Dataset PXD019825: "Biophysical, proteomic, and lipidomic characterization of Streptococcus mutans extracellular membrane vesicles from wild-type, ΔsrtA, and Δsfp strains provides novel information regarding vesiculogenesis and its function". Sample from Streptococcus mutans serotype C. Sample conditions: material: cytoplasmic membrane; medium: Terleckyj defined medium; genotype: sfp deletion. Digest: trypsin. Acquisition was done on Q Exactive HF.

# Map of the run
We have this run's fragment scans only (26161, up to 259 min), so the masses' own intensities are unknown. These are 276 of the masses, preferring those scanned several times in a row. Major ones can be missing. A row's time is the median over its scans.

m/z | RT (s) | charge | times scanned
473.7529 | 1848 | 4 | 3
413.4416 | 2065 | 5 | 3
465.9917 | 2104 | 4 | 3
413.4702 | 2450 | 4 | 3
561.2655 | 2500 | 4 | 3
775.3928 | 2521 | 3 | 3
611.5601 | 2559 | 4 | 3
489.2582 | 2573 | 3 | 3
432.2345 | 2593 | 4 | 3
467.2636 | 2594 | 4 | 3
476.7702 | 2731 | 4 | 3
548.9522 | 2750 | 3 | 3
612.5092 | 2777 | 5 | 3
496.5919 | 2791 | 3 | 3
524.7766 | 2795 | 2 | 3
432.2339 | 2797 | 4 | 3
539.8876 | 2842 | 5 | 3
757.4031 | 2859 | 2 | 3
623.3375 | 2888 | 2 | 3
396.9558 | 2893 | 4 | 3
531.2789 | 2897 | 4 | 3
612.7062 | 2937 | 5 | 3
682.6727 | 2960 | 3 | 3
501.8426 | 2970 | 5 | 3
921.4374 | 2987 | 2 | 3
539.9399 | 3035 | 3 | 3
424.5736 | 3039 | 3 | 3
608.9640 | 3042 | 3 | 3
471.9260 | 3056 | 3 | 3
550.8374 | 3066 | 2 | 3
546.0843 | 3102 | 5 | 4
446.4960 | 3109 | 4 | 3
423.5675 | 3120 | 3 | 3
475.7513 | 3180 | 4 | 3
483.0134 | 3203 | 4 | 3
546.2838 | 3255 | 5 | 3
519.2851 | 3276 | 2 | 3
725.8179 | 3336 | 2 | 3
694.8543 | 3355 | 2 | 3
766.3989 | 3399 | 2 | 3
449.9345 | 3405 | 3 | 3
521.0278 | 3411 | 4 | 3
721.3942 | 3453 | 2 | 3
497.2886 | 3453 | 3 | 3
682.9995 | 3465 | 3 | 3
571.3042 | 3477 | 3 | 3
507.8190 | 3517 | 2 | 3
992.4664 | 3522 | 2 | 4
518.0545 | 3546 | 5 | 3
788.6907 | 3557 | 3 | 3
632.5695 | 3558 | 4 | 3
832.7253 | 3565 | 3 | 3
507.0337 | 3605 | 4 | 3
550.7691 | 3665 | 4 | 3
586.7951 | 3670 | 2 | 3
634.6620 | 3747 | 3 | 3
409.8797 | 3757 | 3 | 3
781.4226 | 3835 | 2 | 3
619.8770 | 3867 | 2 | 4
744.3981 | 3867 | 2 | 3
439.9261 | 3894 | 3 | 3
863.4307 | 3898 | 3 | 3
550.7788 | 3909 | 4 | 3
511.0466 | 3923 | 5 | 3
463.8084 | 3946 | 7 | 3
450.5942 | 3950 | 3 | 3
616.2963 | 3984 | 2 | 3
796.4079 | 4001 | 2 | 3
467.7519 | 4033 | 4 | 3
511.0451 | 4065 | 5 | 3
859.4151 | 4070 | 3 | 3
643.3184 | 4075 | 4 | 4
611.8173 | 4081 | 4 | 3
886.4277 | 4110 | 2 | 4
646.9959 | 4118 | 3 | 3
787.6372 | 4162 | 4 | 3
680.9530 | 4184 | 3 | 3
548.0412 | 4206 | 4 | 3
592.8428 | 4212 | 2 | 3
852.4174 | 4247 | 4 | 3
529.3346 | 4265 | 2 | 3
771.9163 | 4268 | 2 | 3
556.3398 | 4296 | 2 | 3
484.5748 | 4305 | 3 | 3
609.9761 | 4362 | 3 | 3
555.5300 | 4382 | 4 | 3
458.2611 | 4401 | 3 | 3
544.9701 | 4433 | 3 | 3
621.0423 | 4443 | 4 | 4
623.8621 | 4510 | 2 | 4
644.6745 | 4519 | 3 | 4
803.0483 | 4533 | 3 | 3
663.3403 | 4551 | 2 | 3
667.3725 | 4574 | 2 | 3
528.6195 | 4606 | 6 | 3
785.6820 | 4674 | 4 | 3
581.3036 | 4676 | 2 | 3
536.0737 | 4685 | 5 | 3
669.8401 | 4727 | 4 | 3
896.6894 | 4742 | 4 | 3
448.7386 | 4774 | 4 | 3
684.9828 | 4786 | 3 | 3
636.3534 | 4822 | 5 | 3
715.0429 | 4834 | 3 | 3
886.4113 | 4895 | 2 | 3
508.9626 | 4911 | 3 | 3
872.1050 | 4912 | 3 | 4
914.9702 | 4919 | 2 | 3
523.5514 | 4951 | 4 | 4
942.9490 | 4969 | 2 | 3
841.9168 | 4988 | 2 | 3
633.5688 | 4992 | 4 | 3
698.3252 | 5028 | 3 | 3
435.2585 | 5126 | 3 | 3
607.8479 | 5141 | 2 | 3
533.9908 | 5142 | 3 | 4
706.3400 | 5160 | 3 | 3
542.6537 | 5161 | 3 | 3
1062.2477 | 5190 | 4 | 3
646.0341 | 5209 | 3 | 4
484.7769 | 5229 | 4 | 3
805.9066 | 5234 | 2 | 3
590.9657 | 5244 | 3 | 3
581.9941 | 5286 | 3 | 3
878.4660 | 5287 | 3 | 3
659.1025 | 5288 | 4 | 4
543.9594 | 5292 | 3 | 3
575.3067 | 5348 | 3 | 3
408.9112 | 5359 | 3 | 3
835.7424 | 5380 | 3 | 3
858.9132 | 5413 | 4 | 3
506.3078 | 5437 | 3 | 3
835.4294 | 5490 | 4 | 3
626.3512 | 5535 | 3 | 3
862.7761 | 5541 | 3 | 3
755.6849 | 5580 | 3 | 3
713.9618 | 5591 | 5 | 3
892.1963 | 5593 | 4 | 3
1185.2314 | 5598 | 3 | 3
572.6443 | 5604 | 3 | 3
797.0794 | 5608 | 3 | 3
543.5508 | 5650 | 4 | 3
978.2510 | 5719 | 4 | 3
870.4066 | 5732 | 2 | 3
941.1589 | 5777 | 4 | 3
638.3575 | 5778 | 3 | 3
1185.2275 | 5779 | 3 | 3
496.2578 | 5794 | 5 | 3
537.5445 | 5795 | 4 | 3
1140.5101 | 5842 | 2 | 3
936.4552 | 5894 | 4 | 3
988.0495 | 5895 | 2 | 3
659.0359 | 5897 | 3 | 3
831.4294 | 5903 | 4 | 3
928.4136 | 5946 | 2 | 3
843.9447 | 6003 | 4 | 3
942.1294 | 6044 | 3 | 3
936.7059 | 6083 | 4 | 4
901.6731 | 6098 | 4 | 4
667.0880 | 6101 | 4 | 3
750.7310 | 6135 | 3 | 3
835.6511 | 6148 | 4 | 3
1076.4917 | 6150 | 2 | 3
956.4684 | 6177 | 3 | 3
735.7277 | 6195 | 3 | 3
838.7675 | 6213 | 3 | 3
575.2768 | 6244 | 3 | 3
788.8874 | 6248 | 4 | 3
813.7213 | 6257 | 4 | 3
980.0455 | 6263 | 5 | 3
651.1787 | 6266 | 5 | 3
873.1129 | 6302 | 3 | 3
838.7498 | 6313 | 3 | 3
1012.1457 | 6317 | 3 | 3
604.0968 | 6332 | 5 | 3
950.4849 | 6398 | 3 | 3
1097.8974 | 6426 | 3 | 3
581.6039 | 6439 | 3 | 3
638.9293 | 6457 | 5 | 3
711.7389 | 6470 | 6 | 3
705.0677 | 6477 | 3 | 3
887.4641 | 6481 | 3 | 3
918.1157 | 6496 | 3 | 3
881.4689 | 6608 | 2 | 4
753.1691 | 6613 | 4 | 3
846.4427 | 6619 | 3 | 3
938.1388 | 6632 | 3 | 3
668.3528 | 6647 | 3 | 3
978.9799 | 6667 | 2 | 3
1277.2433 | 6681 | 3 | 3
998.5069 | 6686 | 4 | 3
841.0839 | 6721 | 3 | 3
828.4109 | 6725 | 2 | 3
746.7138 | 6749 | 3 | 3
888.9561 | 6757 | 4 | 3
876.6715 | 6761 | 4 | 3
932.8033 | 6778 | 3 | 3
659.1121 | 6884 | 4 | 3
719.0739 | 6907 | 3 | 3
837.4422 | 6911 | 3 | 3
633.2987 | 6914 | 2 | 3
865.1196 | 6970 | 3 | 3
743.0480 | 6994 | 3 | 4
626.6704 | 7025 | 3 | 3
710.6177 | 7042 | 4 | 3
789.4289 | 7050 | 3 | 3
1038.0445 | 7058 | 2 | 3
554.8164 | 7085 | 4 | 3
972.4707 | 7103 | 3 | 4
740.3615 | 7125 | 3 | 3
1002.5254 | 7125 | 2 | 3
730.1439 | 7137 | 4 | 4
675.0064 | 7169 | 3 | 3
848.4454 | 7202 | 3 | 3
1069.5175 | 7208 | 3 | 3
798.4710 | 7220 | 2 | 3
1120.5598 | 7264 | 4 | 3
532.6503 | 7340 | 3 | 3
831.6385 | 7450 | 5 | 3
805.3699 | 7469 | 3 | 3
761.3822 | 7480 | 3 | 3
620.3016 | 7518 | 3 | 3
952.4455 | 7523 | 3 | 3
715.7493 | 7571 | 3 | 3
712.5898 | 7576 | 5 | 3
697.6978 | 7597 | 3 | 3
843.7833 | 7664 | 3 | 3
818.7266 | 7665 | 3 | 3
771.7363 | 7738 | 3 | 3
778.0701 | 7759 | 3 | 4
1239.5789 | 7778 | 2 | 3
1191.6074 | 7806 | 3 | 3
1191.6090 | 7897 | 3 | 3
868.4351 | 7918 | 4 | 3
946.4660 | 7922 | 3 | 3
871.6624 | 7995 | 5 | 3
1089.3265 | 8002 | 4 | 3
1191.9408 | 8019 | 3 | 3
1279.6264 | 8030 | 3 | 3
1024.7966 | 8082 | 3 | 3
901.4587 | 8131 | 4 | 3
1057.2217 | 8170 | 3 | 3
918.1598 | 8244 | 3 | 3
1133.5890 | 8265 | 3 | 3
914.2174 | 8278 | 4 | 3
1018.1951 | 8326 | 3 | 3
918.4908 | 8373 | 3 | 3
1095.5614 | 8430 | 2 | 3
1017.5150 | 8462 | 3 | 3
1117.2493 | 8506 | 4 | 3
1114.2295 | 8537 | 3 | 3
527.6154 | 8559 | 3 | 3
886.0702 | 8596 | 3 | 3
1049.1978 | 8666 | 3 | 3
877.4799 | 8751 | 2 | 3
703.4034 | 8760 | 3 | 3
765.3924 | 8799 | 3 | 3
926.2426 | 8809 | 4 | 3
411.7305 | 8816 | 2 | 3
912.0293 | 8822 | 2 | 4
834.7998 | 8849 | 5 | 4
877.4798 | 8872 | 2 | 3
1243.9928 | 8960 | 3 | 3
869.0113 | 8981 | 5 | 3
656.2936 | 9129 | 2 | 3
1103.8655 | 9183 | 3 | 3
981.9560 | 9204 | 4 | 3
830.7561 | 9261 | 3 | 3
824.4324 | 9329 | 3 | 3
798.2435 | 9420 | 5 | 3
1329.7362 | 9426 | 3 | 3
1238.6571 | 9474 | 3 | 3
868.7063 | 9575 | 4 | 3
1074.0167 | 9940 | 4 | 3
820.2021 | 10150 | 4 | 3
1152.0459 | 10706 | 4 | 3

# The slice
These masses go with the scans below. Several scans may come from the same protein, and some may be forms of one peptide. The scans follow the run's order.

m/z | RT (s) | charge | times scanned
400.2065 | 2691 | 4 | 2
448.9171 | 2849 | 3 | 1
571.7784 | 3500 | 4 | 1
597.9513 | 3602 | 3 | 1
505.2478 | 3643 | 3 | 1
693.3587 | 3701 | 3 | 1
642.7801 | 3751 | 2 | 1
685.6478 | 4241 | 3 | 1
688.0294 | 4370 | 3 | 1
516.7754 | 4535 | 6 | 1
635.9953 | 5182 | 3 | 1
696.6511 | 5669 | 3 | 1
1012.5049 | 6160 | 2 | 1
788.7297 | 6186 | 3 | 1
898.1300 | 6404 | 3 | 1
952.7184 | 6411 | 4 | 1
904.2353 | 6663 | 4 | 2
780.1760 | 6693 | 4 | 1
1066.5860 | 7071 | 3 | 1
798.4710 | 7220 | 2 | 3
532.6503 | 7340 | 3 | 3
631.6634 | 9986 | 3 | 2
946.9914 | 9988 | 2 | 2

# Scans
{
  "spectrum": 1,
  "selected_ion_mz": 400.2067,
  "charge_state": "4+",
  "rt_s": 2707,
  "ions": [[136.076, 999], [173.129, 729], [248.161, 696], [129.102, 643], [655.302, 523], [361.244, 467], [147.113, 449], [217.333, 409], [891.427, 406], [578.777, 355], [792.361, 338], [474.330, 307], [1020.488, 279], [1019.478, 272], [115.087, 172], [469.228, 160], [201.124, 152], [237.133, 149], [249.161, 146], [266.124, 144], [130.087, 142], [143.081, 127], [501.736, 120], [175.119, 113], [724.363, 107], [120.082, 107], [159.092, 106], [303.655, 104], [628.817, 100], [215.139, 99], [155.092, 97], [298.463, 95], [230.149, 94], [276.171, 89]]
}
First choice: AASIVHQVHWYMR
Estimated confidence: 0.99
Labelled peaks:
- 115.087: a2
- 136.076: immonium Y
- 143.081: b2
- 159.092: immonium W
- 175.119: y1
- 469.228: y3
- 501.736: y7-NH3^2
- 578.777: y8^2
- 655.302: y4
- 792.361: y5
- 891.427: y6

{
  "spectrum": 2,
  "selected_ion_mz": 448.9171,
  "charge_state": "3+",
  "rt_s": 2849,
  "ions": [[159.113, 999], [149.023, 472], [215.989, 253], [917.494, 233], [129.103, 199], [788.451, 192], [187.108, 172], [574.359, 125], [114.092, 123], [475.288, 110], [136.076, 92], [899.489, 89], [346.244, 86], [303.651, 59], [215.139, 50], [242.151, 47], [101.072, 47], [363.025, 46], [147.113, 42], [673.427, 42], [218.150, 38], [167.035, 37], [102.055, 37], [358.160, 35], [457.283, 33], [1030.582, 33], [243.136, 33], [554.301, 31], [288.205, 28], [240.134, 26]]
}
First choice: SVGAIEDVVEKAK
Estimated confidence: 0.99
Labelled peaks:
- 102.055: immonium E
- 129.103: y1-H2O
- 147.113: y1
- 159.113: a2
- 187.108: b2
- 215.139: internal IE-CO
- 218.150: y2
- 242.151: internal GAI
- 243.136: internal IE
- 346.244: y3
- 358.160: internal IED
- 475.288: y4
- 574.359: y5
- 673.427: y6
- 788.451: y7
- 899.489: y8-H2O
- 917.494: y8
- 1030.582: y9

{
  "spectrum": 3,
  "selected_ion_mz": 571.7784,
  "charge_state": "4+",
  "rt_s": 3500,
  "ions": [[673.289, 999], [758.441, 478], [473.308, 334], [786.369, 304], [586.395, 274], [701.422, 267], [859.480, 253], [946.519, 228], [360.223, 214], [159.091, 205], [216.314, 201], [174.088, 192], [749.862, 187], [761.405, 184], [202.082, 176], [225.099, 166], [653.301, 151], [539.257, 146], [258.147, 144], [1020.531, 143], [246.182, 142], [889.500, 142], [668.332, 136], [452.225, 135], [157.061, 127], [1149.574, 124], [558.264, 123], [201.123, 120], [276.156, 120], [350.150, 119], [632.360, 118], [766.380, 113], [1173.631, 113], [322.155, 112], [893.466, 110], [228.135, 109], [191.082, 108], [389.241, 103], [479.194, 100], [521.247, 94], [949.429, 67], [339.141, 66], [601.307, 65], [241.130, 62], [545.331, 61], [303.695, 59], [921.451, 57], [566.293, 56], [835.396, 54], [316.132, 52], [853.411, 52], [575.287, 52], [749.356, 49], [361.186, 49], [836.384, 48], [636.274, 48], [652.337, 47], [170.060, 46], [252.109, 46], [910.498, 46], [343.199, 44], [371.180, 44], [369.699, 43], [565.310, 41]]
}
First choice: TREGNDLYWEMKESGVIEK
Estimated confidence: 0.99
Labelled peaks:
- 159.091: immonium W
- 241.130: b2-NH3
- 258.147: y2-H2O
- 276.156: y2
- 389.241: y3
- 479.194: internal YWE
- 545.331: y5
- 558.264: b5
- 566.293: y10-H2O^2
- 575.287: y10^2
- 632.360: y6
- 668.332: y11^2
- 673.289: b6
- 749.862: y12^2
- 761.405: y7
- 786.369: b7
- 889.500: y8
- 949.429: b8
- 1020.531: y9
- 1149.574: y10
Probably mixed in: NSLSHNLSTGDLLNVK (3+), giving b2 202.082, y2 246.182, y3 360.223, y4 473.308, b5 539.257, y5 586.395, b6 653.301, y6 701.422, y7 758.441, b7 766.380, b8 853.411, y8 859.480, y9 946.519

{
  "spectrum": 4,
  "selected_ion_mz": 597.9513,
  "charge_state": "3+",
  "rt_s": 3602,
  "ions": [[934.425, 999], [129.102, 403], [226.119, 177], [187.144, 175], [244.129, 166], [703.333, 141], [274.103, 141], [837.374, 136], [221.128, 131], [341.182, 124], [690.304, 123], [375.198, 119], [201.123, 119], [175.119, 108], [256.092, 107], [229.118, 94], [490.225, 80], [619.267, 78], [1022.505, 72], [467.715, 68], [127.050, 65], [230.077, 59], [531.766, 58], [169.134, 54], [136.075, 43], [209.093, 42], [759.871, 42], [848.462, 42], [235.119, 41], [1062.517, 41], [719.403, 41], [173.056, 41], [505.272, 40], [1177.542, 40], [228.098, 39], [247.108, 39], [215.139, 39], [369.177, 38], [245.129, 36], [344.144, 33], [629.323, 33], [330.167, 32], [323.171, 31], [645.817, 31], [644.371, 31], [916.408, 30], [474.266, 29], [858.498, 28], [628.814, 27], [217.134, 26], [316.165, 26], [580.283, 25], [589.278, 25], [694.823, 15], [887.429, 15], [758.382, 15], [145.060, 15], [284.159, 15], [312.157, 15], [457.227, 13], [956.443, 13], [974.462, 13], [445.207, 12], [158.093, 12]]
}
First choice: GDTIDLDKPFAEDAER
Estimated confidence: 0.99
Labelled peaks:
- 145.060: a2
- 158.093: y1-NH3
- 173.056: b2
- 175.119: y1
- 187.144: internal TI-CO
- 201.123: internal ID-CO
- 215.139: internal TI
- 217.134: internal PF-CO
- 229.118: internal ID
- 244.129: internal DK
- 245.129: internal PF
- 256.092: b3-H2O
- 274.103: b3
- 312.157: internal DTI-H2O
- 316.165: internal PFA
- 330.167: internal DTI
- 341.182: internal DKP
- 344.144: internal DLD
- 369.177: b4-H2O
- 375.198: y3
- 445.207: internal PFAE
- 457.227: internal IDLD
- 467.715: y8^2
- 490.225: y4
- 531.766: y9^2
- 589.278: y10^2
- 619.267: y5
- 645.817: y11^2
- 690.304: y6
- 694.823: y12-NH3^2
- 703.333: y12^2
- 759.871: y13^2
- 837.374: y7
- 916.408: y8-H2O
- 934.425: y8
- 1062.517: y9
- 1177.542: y10

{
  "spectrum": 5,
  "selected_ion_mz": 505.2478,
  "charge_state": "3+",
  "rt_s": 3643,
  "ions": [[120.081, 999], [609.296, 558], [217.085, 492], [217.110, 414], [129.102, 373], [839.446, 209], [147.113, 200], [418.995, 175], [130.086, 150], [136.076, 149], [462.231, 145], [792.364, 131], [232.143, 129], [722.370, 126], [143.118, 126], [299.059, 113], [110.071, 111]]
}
First choice: SDKDFQAIFTEGR
Estimated confidence: 0.90
Labelled peaks:
- 120.081: immonium F
- 232.143: y2
- 462.231: y4
- 609.296: y5
- 722.370: y6
- 792.364: b7

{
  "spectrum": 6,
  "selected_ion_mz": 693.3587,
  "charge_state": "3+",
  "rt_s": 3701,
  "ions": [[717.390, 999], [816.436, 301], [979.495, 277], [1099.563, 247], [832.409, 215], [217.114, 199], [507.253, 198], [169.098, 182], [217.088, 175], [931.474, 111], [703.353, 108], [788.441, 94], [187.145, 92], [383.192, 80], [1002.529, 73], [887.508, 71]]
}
First choice: RLTQM[+15.9949]GIYPAVDPLASSSR
Estimated confidence: 0.90
Labelled peaks:
- 169.098: internal PA
- 383.192: internal PAVD
- 507.253: y5
- 703.353: b6
- 717.390: y7
- 788.441: a7
- 816.436: b7
- 832.409: y8
- 931.474: y9
- 979.495: b8
- 1002.529: y10
- 1099.563: y11

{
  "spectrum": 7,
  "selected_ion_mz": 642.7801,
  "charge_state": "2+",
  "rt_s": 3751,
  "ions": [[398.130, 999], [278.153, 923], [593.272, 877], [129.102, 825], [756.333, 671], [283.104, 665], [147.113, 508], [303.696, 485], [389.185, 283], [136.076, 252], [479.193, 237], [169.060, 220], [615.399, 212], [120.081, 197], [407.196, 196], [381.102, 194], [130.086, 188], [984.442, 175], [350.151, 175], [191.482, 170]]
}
First choice: EGNDLYWEMK
Estimated confidence: 0.99
Labelled peaks:
- 129.102: y1-H2O
- 130.086: y1-NH3
- 136.076: immonium Y
- 147.113: y1
- 169.060: b2-H2O
- 278.153: y2
- 283.104: b3-H2O
- 350.151: internal YW
- 389.185: y3-H2O
- 398.130: b4-H2O
- 407.196: y3
- 479.193: internal YWE
- 593.272: y4
- 756.333: y5
- 984.442: y7

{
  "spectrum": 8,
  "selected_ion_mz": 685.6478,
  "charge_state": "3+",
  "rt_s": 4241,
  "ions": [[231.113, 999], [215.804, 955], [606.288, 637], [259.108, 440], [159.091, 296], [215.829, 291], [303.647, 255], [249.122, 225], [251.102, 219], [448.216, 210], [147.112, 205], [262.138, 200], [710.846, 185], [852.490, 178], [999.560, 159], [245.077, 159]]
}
First choice: EFDENSRLEETVGTWDK
Estimated confidence: 0.90
Labelled peaks:
- 147.112: y1
- 159.091: immonium W
- 245.077: internal DE
- 249.122: a2
- 259.108: b2-H2O
- 262.138: y2
- 303.647: y5^2
- 448.216: y3
- 606.288: y5
- 710.846: y12^2

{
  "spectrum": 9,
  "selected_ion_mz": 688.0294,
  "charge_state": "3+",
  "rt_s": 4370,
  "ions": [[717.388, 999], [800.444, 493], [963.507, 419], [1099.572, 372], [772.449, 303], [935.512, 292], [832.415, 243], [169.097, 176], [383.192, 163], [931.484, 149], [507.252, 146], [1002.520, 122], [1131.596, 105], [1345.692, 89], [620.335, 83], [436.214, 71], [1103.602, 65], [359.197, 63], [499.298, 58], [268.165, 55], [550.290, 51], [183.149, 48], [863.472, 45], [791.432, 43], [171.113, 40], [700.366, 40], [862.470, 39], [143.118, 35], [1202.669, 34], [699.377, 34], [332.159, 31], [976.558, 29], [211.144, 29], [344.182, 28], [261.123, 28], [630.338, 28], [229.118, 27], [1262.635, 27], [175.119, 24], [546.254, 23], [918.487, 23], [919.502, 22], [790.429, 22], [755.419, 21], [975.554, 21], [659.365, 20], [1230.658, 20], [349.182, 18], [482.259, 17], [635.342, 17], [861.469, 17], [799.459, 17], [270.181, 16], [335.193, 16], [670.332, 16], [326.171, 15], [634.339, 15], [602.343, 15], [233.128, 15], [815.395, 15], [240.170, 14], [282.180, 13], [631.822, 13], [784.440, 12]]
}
Compared with scan 6, this peptide measures about 15.99 Da lighter. Shared peaks include scan 6's y5, y7, y8, y9, y10 and y11. Moved by the same mass: that scan's b7 to 800.444, b8 to 963.507.
First choice: RLTQMGIYPAVDPLASSSR
Estimated confidence: 0.99
Labelled peaks:
- 169.097: internal PA
- 175.119: y1
- 183.149: internal PL-CO
- 211.144: internal PL
- 233.128: internal YP-CO
- 261.123: internal YP
- 268.165: internal PAV
- 282.180: internal PLA
- 326.171: internal DPL
- 332.159: y3-NH3
- 344.182: b6^2
- 349.182: y3
- 359.197: y7^2
- 383.192: internal PAVD
- 436.214: y4
- 482.259: b8^2
- 499.298: b4
- 507.252: y5
- 550.290: y11^2
- 602.343: a5
- 620.335: y6
- 630.338: b5
- 631.822: y12^2
- 670.332: b6-NH3
- 699.377: y7-H2O
- 700.366: y7-NH3
- 717.388: y7
- 772.449: a7
- 800.444: b7
- 815.395: y8-NH3
- 832.415: y8
- 931.484: y9
- 935.512: a8
- 963.507: b8
- 1002.520: y10
- 1099.572: y11
- 1103.602: a10
- 1131.596: b10
- 1202.669: a11
- 1230.658: b11
- 1262.635: y12
- 1345.692: b12
Probably mixed in: AVVELAGVADITSK (2+), giving b2 171.113, b3 270.181, y3 335.193, y6 634.339, y8 790.429, y9 861.469

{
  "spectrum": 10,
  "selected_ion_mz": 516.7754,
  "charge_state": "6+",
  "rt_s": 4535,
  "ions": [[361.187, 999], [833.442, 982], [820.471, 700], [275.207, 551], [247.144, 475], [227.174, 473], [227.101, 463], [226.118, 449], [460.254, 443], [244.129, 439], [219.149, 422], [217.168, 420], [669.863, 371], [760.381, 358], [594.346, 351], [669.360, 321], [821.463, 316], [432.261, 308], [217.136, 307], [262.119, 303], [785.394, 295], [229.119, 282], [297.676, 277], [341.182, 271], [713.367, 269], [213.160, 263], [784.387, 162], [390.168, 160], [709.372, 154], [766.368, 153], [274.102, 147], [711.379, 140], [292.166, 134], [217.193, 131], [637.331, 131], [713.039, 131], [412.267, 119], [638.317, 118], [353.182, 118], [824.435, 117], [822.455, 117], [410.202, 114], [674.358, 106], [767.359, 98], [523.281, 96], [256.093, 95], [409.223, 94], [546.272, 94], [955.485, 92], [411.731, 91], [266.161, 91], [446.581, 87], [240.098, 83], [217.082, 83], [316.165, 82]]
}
First choice: VFNVLGDTIDLDKPFAEDAERQPIHKK
Estimated confidence: 0.90
Labelled peaks:
- 219.149: a2
- 247.144: b2
- 256.093: internal GDT-H2O
- 274.102: internal GDT
- 275.207: y2
- 316.165: internal PFA
- 341.182: internal DKP
- 361.187: b3
- 412.267: y3
- 432.261: a4
- 460.254: b4
- 711.379: y12^2
- 713.039: y18^3
- 713.367: y18^3 13C
- 824.435: y14-H2O^2
- 833.442: y14^2

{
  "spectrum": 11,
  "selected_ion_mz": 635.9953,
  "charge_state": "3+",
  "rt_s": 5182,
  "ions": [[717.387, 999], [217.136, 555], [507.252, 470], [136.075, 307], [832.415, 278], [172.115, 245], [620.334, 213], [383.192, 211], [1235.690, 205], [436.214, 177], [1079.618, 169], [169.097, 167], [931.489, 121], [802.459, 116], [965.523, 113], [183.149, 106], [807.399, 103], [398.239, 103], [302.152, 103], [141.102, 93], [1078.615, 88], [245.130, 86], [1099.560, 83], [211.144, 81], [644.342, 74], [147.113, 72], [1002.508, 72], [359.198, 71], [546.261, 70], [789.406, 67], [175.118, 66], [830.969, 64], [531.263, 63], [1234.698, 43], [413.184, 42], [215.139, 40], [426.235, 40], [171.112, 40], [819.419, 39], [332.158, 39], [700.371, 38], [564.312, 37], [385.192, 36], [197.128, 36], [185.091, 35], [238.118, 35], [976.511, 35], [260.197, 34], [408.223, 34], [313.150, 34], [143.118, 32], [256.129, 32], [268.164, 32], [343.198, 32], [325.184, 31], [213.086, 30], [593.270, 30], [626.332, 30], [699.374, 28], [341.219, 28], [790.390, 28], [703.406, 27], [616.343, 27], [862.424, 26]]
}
Against scan 9, this peptide measures about 156.10 Da lighter. Recurring here: that scan's y5, y6, y7, y7^2, y8, y9, y10 and y11. Shifted by that mass: scan 9's b4 to 343.198 (b3 here), b7 to 644.342 (b6 here), b8 to 807.399 (b7 here).
First choice: LTQMGIYPAVDPLASSSR
Estimated confidence: 0.99
Labelled peaks:
- 136.075: immonium Y
- 141.102: internal PA-CO
- 143.118: internal GI-CO
- 169.097: internal PA
- 171.112: internal GI
- 175.118: y1
- 183.149: internal PL-CO
- 185.091: internal DP-CO
- 197.128: b2-H2O
- 211.144: internal PL
- 213.086: internal DP
- 215.139: b2
- 268.164: internal PAV
- 302.152: internal MGI
- 325.184: b3-H2O
- 332.158: y3-NH3
- 343.198: b3
- 359.198: y7^2
- 383.192: internal PAVD
- 436.214: y4
- 507.252: y5
- 531.263: b5
- 616.343: a6
- 620.334: y6
- 626.332: b6-H2O
- 644.342: b6
- 699.374: y7-H2O
- 717.387: y7
- 807.399: b7
- 832.415: y8
- 931.489: y9
- 1002.508: y10
- 1099.560: y11

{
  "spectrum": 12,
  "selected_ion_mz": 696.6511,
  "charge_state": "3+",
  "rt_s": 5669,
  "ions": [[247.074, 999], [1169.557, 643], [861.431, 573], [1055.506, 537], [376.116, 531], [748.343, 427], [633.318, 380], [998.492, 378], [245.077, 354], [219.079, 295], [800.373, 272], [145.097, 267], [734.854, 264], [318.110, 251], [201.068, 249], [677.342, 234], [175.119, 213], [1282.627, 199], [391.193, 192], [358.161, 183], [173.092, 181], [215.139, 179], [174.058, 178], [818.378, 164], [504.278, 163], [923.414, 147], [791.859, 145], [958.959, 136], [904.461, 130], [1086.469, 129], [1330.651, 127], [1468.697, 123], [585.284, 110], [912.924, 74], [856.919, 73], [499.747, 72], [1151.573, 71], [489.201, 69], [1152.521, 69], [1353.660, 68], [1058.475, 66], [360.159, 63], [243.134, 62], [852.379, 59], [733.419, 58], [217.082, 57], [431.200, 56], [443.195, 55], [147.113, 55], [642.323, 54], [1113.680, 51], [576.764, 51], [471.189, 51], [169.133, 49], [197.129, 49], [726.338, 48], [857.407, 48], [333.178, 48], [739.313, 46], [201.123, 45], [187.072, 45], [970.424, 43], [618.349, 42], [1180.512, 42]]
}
First choice: MDELMDALNGHLDEISER
Estimated confidence: 0.99
Labelled peaks:
- 175.119: y1
- 187.072: internal DA
- 201.123: internal IS
- 215.139: internal EL-CO
- 217.082: internal SE
- 219.079: a2
- 243.134: internal EL
- 245.077: internal DE
- 247.074: b2
- 318.110: internal MDA
- 358.161: internal DEL
- 360.159: internal LMD
- 376.116: b3
- 391.193: y3
- 471.189: b4-H2O
- 489.201: b4
- 499.747: y8^2
- 504.278: y4
- 576.764: y10-NH3^2
- 585.284: y10^2
- 633.318: y5
- 677.342: y12^2
- 726.338: y13-NH3^2
- 734.854: y13^2
- 748.343: y6
- 791.859: y14-NH3^2
- 800.373: y14^2
- 856.919: y15^2
- 861.431: y7
- 912.924: y16-NH3^2
- 998.492: y8
- 1055.506: y9
- 1152.521: y10-NH3
- 1169.557: y10
- 1282.627: y11
- 1353.660: y12
- 1468.697: y13

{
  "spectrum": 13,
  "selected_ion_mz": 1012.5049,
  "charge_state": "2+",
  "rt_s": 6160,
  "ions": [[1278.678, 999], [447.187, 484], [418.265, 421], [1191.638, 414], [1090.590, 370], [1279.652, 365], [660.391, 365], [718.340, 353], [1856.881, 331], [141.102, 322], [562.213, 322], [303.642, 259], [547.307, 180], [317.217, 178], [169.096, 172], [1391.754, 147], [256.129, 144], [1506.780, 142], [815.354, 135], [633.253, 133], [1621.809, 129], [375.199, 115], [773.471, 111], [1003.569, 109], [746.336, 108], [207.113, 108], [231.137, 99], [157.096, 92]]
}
First choice: APSFDDLSTSTEILETGIK
Estimated confidence: 0.99
Labelled peaks:
- 141.102: a2
- 169.096: b2
- 256.129: b3
- 317.217: y3
- 418.265: y4
- 447.187: internal PSFD
- 547.307: y5
- 562.213: internal PSFDD
- 633.253: b6
- 660.391: y6
- 718.340: a7
- 746.336: b7
- 773.471: y7
- 815.354: b8-H2O
- 1003.569: y9
- 1090.590: y10
- 1191.638: y11
- 1278.678: y12
- 1391.754: y13
- 1506.780: y14
- 1621.809: y15

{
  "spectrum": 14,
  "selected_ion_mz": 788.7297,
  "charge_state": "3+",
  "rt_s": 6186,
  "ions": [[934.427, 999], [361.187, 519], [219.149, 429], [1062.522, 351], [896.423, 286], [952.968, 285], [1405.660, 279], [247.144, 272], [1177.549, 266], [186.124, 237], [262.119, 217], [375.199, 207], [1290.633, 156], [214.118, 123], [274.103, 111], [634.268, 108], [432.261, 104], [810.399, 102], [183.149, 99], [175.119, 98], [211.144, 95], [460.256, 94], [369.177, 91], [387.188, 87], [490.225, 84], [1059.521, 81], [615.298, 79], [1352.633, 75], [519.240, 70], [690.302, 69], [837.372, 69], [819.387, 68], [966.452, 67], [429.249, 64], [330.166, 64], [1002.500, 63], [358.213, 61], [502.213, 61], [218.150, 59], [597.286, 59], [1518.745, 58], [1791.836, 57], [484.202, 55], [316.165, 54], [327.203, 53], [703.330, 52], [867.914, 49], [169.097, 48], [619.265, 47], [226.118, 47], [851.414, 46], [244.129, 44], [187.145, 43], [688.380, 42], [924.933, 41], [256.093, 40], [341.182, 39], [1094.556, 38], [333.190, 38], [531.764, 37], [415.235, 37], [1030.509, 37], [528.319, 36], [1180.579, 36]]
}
Compared with scan 4, this peptide measures about 572.34 Da heavier. Recurring here: that scan's y5, y6, y7, y8, y9, y9^2, y10 and y12^2.
First choice: VFNVLGDTIDLDKPFAEDAER
Estimated confidence: 0.99
Labelled peaks:
- 175.119: y1
- 186.124: internal NV-CO
- 214.118: internal NV
- 219.149: a2
- 244.129: internal DK
- 247.144: b2
- 256.093: internal GDT-H2O
- 262.119: internal FN
- 274.103: internal GDT
- 316.165: internal PFA
- 327.203: internal NVL
- 330.166: internal DTI
- 333.190: a3
- 341.182: internal DKP
- 361.187: b3
- 375.199: y3
- 387.188: internal LGDT
- 432.261: a4
- 460.256: b4
- 490.225: y4
- 531.764: y9^2
- 619.265: y5
- 690.302: y6
- 703.330: y12^2
- 810.399: y14^2
- 837.372: y7
- 867.914: y15^2
- 896.423: y16^2
- 934.427: y8
- 952.968: y17^2
- 1002.500: y18^2
- 1059.521: y19^2
- 1062.522: y9
- 1177.549: y10
- 1290.633: y11
- 1405.660: y12
- 1518.745: y13
- 1791.836: y16

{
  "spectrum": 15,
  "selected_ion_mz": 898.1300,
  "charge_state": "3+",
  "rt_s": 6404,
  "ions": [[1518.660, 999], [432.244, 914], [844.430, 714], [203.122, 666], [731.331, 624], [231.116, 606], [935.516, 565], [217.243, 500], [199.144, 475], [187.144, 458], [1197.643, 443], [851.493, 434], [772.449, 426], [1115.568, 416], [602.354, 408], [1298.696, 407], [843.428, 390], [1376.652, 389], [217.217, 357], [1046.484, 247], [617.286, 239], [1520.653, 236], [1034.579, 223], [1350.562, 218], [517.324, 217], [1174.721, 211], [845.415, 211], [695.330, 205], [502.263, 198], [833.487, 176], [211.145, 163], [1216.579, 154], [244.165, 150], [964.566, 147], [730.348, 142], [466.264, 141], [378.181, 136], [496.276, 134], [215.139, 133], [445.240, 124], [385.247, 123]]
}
First choice: LPGLDLKNPIIPASGC[+57.0215]FGFGQEYAK
Estimated confidence: 0.90
Labelled peaks:
- 211.145: b2
- 466.264: b9-NH3^2
- 496.276: b5
- 695.330: y6
- 833.487: b8-H2O
- 851.493: b8
- 1046.484: y9
- 1174.721: b11
- 1350.562: y12
- 1518.660: y14

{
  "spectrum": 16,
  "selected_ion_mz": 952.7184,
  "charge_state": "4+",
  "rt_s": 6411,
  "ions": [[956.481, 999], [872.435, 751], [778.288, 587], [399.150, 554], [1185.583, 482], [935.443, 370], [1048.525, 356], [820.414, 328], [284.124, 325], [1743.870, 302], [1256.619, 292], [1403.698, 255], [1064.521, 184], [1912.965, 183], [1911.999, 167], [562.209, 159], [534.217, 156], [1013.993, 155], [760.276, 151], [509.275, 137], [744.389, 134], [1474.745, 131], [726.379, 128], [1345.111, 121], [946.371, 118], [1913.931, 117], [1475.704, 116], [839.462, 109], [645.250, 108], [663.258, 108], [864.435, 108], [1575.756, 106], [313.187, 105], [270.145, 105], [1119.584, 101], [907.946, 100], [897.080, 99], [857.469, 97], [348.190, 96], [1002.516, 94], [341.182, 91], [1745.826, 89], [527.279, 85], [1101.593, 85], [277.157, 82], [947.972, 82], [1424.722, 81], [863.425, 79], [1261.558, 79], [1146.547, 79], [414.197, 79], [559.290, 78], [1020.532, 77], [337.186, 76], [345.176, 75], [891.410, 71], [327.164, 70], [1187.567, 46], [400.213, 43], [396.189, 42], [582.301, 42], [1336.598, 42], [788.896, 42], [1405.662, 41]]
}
First choice: GSVTSIQAIYVPADDYTDPAPATAFAHLDSTTNLER
Estimated confidence: 0.99
Labelled peaks:
- 270.145: internal PAT
- 277.157: internal IY
- 284.124: internal PAD
- 313.187: internal IQA
- 327.164: b4-H2O
- 337.186: internal PAPA
- 341.182: internal APAT
- 345.176: b4
- 348.190: internal AIY
- 399.150: internal PADD
- 400.213: y3-NH3
- 414.197: b5-H2O
- 509.275: internal PAPATA
- 527.279: b6-H2O
- 559.290: internal PATAFA
- 663.258: internal PADDYT
- 726.379: b8-H2O
- 744.389: b8
- 820.414: y7
- 839.462: b9-H2O
- 857.469: b9
- 863.425: y16-H2O^2
- 872.435: y16^2
- 897.080: y25^3
- 907.946: y17^2
- 935.443: y8
- 947.972: y18-NH3^2
- 956.481: y18^2
- 1002.516: b10-H2O
- 1013.993: y19^2
- 1020.532: b10
- 1048.525: y9
- 1064.521: y20^2
- 1101.593: b11-H2O
- 1185.583: y10
- 1256.619: y11
- 1336.598: y25-NH3^2
- 1345.111: y25^2
- 1403.698: y12
- 1474.745: y13
- 1575.756: y14
- 1743.870: y16

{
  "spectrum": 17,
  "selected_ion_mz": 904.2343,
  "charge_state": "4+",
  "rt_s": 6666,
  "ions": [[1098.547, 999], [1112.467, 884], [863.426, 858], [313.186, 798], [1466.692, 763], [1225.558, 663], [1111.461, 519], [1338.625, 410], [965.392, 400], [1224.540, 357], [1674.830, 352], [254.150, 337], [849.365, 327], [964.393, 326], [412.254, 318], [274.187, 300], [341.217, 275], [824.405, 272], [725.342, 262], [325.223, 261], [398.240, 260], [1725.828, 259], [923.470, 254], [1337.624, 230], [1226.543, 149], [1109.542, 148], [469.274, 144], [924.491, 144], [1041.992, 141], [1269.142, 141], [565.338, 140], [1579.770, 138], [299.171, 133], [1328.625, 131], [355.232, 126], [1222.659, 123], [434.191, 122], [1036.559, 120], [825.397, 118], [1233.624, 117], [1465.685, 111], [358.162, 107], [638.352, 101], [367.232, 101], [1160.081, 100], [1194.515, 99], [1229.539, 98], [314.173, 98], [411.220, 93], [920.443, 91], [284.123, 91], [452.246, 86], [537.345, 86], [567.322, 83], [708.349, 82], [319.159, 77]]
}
First choice: IAQVVGPVVDVAFATDDKLPEINN[+0.9840]ALVVYKDGDK
Estimated confidence: 0.35
Could also be: IAQVVGPVVDVAFATDDKLPEIN[+0.9840]NALVVYKDGDK [0.35]; IAQVVGPVVDVAFATDDKLPEINNALVVYKDGDK via the M+1 peak [0.10]
Labelled peaks (first sequence):
- 313.186: b3
- 319.159: y3
- 412.254: b4
- 434.191: y4
- 725.342: y6
- 824.405: y7
- 923.470: y8
- 1036.559: y9
- 1160.081: y21^2
- 1233.624: y22^2
- 1269.142: y23^2

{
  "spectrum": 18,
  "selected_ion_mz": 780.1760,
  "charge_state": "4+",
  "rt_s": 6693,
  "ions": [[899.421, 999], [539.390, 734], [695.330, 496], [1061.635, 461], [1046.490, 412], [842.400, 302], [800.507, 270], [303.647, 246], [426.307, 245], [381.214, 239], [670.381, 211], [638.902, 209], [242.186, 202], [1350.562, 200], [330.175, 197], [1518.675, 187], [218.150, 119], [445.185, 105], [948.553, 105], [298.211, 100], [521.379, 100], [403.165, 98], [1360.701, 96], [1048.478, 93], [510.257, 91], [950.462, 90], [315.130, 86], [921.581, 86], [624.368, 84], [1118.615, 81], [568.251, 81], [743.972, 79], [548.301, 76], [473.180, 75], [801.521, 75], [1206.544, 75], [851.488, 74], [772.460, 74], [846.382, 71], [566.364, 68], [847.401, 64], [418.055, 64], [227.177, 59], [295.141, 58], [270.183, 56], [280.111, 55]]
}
Against scan 15, the neutral mass is about 425.31 Da heavier. Recurring here: that scan's y6, y9, y12 and y14. Shifted by that mass: that scan's b5 to 921.581 (b9 here).
First choice: LALKLPGLDLKNPIIPASGC[+57.0215]FGFGQEYAK
Estimated confidence: 0.99
Labelled peaks:
- 218.150: y2
- 227.177: internal II
- 242.186: internal LK
- 298.211: b3
- 315.130: internal GQE
- 381.214: y3
- 426.307: b4
- 473.180: internal PASGC[+57.0215]
- 510.257: y4
- 521.379: b5-H2O
- 539.390: b5
- 566.364: b16^3
- 624.368: internal PGLDLK
- 638.902: b12^2
- 695.330: y6
- 743.972: b14^2
- 800.507: b15^2
- 842.400: y7
- 899.421: y8
- 921.581: b9
- 1046.490: y9
- 1206.544: y10
- 1350.562: y12
- 1360.701: b26-NH3^2
- 1518.675: y14

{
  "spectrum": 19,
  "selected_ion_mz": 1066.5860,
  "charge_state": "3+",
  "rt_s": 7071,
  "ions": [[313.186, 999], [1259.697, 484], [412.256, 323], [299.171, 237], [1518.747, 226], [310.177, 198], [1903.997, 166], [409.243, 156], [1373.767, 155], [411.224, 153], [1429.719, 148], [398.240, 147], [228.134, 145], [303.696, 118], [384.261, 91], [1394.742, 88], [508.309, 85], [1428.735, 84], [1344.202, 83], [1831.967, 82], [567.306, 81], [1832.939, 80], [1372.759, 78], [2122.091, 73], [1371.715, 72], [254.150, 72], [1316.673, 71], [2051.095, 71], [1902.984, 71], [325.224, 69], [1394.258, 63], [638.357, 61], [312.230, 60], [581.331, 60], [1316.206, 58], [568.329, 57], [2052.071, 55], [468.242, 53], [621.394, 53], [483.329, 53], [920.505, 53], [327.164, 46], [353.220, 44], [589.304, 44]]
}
First choice: IAQVVGPVVDVAFATDDKLPEINNALVVYK
Estimated confidence: 0.90
Labelled peaks:
- 228.134: internal QV
- 254.150: internal VGP
- 299.171: internal AQV
- 310.177: y2
- 313.186: b3
- 384.261: a4
- 398.240: internal AQVV
- 409.243: y3
- 411.224: internal PVVD
- 412.256: b4
- 508.309: y4
- 621.394: y5
- 920.505: y8
- 1259.697: y11
- 1344.202: y25^2
- 1372.759: y12
- 1831.967: y16
- 1902.984: y17

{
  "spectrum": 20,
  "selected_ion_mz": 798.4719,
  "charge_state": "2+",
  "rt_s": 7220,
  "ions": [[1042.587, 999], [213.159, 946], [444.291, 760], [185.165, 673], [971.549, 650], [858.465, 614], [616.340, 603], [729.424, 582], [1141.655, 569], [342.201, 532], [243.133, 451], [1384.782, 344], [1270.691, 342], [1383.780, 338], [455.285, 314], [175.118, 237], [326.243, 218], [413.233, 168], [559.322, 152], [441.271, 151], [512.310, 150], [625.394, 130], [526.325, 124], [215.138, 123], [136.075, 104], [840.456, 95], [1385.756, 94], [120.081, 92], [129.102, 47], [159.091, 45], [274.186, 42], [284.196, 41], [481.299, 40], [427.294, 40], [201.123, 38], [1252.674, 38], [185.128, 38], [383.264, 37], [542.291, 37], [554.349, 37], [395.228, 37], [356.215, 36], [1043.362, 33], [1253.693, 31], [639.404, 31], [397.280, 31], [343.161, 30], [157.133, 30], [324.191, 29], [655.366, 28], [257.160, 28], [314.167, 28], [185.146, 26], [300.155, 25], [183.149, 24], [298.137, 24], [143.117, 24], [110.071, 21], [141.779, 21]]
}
First choice: IVLEVALELGDGLVR
Estimated confidence: 0.99
Labelled peaks:
- 157.133: internal AL-CO
- 175.118: y1
- 185.128: internal AL
- 185.165: a2
- 213.159: b2
- 215.138: internal LE-CO
- 243.133: internal LE
- 257.160: y2-NH3
- 274.186: y2
- 284.196: internal VAL
- 300.155: internal EVA
- 314.167: internal ALE
- 324.191: internal VLE-H2O
- 326.243: b3
- 342.201: internal VLE
- 343.161: internal LGDG
- 356.215: internal LEL
- 441.271: internal VLEV
- 444.291: y4
- 455.285: b4
- 542.291: y5-NH3
- 554.349: b5
- 559.322: y5
- 616.340: y6
- 625.394: b6
- 729.424: y7
- 840.456: y8-H2O
- 858.465: y8
- 971.549: y9
- 1042.587: y10
- 1141.655: y11
- 1270.691: y12
- 1383.780: y13
- 1384.782: y13 13C

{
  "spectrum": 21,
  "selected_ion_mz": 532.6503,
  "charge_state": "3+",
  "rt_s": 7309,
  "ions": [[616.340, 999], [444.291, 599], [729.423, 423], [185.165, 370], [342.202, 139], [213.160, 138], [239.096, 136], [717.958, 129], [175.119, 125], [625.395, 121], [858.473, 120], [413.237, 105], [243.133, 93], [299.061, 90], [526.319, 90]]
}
The same neutral mass as scan 20, in a different charge state. Recurring here: that scan's b2, b6, y1, y4, y6, y7 and y8.
First choice: IVLEVALELGDGLVR
Estimated confidence: 0.99
Labelled peaks:
- 175.119: y1
- 185.165: a2
- 213.160: b2
- 243.133: internal LE
- 342.202: internal VLE
- 413.237: internal LEVA
- 444.291: y4
- 616.340: y6
- 625.395: b6
- 729.423: y7
- 858.473: y8

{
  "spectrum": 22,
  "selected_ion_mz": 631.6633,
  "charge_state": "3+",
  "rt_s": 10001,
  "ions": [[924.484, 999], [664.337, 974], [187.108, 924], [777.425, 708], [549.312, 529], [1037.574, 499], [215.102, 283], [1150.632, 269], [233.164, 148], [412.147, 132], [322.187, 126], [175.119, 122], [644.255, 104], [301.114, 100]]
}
First choice: DVEGQDVLLFIDNIFR
Estimated confidence: 0.99
Labelled peaks:
- 175.119: y1
- 187.108: a2
- 215.102: b2
- 301.114: internal GQD
- 322.187: y2
- 549.312: y4
- 644.255: b6
- 664.337: y5
- 777.425: y6
- 924.484: y7
- 1037.574: y8

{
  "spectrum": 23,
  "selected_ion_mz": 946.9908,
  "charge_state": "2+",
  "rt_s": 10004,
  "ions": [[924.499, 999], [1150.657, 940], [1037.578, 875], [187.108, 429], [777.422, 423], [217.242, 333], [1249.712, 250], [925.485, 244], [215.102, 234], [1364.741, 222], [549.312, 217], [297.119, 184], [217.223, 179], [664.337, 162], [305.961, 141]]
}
Same neutral mass as scan 22, at another charge and at about the same time. Recurring here: that scan's b2, y4, y5, y6, y7 and y8.
First choice: DVEGQDVLLFIDNIFR
Estimated confidence: 0.99
Labelled peaks:
- 187.108: a2
- 215.102: b2
- 549.312: y4
- 664.337: y5
- 777.422: y6
- 924.499: y7
- 1037.578: y8
- 1150.657: y9
- 1249.712: y10
- 1364.741: y11

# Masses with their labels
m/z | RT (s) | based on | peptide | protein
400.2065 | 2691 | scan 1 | AASIVHQVHWYMR | dps
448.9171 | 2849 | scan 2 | SVGAIEDVVEKAK | atpD
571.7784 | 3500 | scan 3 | TREGNDLYWEMKESGVIEK | atpD
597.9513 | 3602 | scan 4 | GDTIDLDKPFAEDAER | atpD
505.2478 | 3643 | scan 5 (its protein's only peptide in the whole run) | SDKDFQAIFTEGR | rnpA (rests on one peptide)
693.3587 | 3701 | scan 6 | RLTQM[+15.9949]GIYPAVDPLASSSR | atpD
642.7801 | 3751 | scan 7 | EGNDLYWEMK | atpD
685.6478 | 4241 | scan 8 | EFDENSRLEETVGTWDK | dps
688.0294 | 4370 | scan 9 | RLTQMGIYPAVDPLASSSR | atpD
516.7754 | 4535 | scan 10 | VFNVLGDTIDLDKPFAEDAERQPIHKK | atpD
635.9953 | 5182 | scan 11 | LTQMGIYPAVDPLASSSR | atpD
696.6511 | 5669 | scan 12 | MDELMDALNGHLDEISER | dps
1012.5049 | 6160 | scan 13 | APSFDDLSTSTEILETGIK | atpD
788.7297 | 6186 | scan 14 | VFNVLGDTIDLDKPFAEDAER | atpD
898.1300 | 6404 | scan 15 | LPGLDLKNPIIPASGC[+57.0215]FGFGQEYAK | pyrD
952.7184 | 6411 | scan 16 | GSVTSIQAIYVPADDYTDPAPATAFAHLDSTTNLER | atpD
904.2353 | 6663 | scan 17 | IAQVVGPVVDVAFATDDKLPEINN[+0.9840]ALVVYKDGDK (only a guess) | atpD, if the peptide is right
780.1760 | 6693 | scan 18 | LALKLPGLDLKNPIIPASGC[+57.0215]FGFGQEYAK | pyrD
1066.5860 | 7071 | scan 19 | IAQVVGPVVDVAFATDDKLPEINNALVVYK | atpD
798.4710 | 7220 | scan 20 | IVLEVALELGDGLVR | atpD
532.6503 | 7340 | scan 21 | IVLEVALELGDGLVR | atpD
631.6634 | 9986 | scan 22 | DVEGQDVLLFIDNIFR | atpD
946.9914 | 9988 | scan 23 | DVEGQDVLLFIDNIFR | atpD

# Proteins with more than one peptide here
- Scans 1, 8 and 12: 3 peptides of DNA protection during starvation protein (dps, Q9KWH3). These scans cover residues 42-54, 65-82 and 96-112 of its 175 residues.
- Scans 2, 3, 4, 6, 7, 9, 10, 11, 13, 14, 16, 19, 20, 21, 22 and 23: 13 peptides of ATP synthase subunit beta (atpD, P95789). These scans cover residues 6-35, 43-57, 92-137, 189-207, 238-253, 295-349 and 452-464 of its 468 residues. Scan 17 may belong here too.
- Scans 15 and 18: 2 peptides of Dihydroorotate dehydrogenase (pyrD, A0AAX1K3T9). These scans cover residues 5-33 of its 309 residues.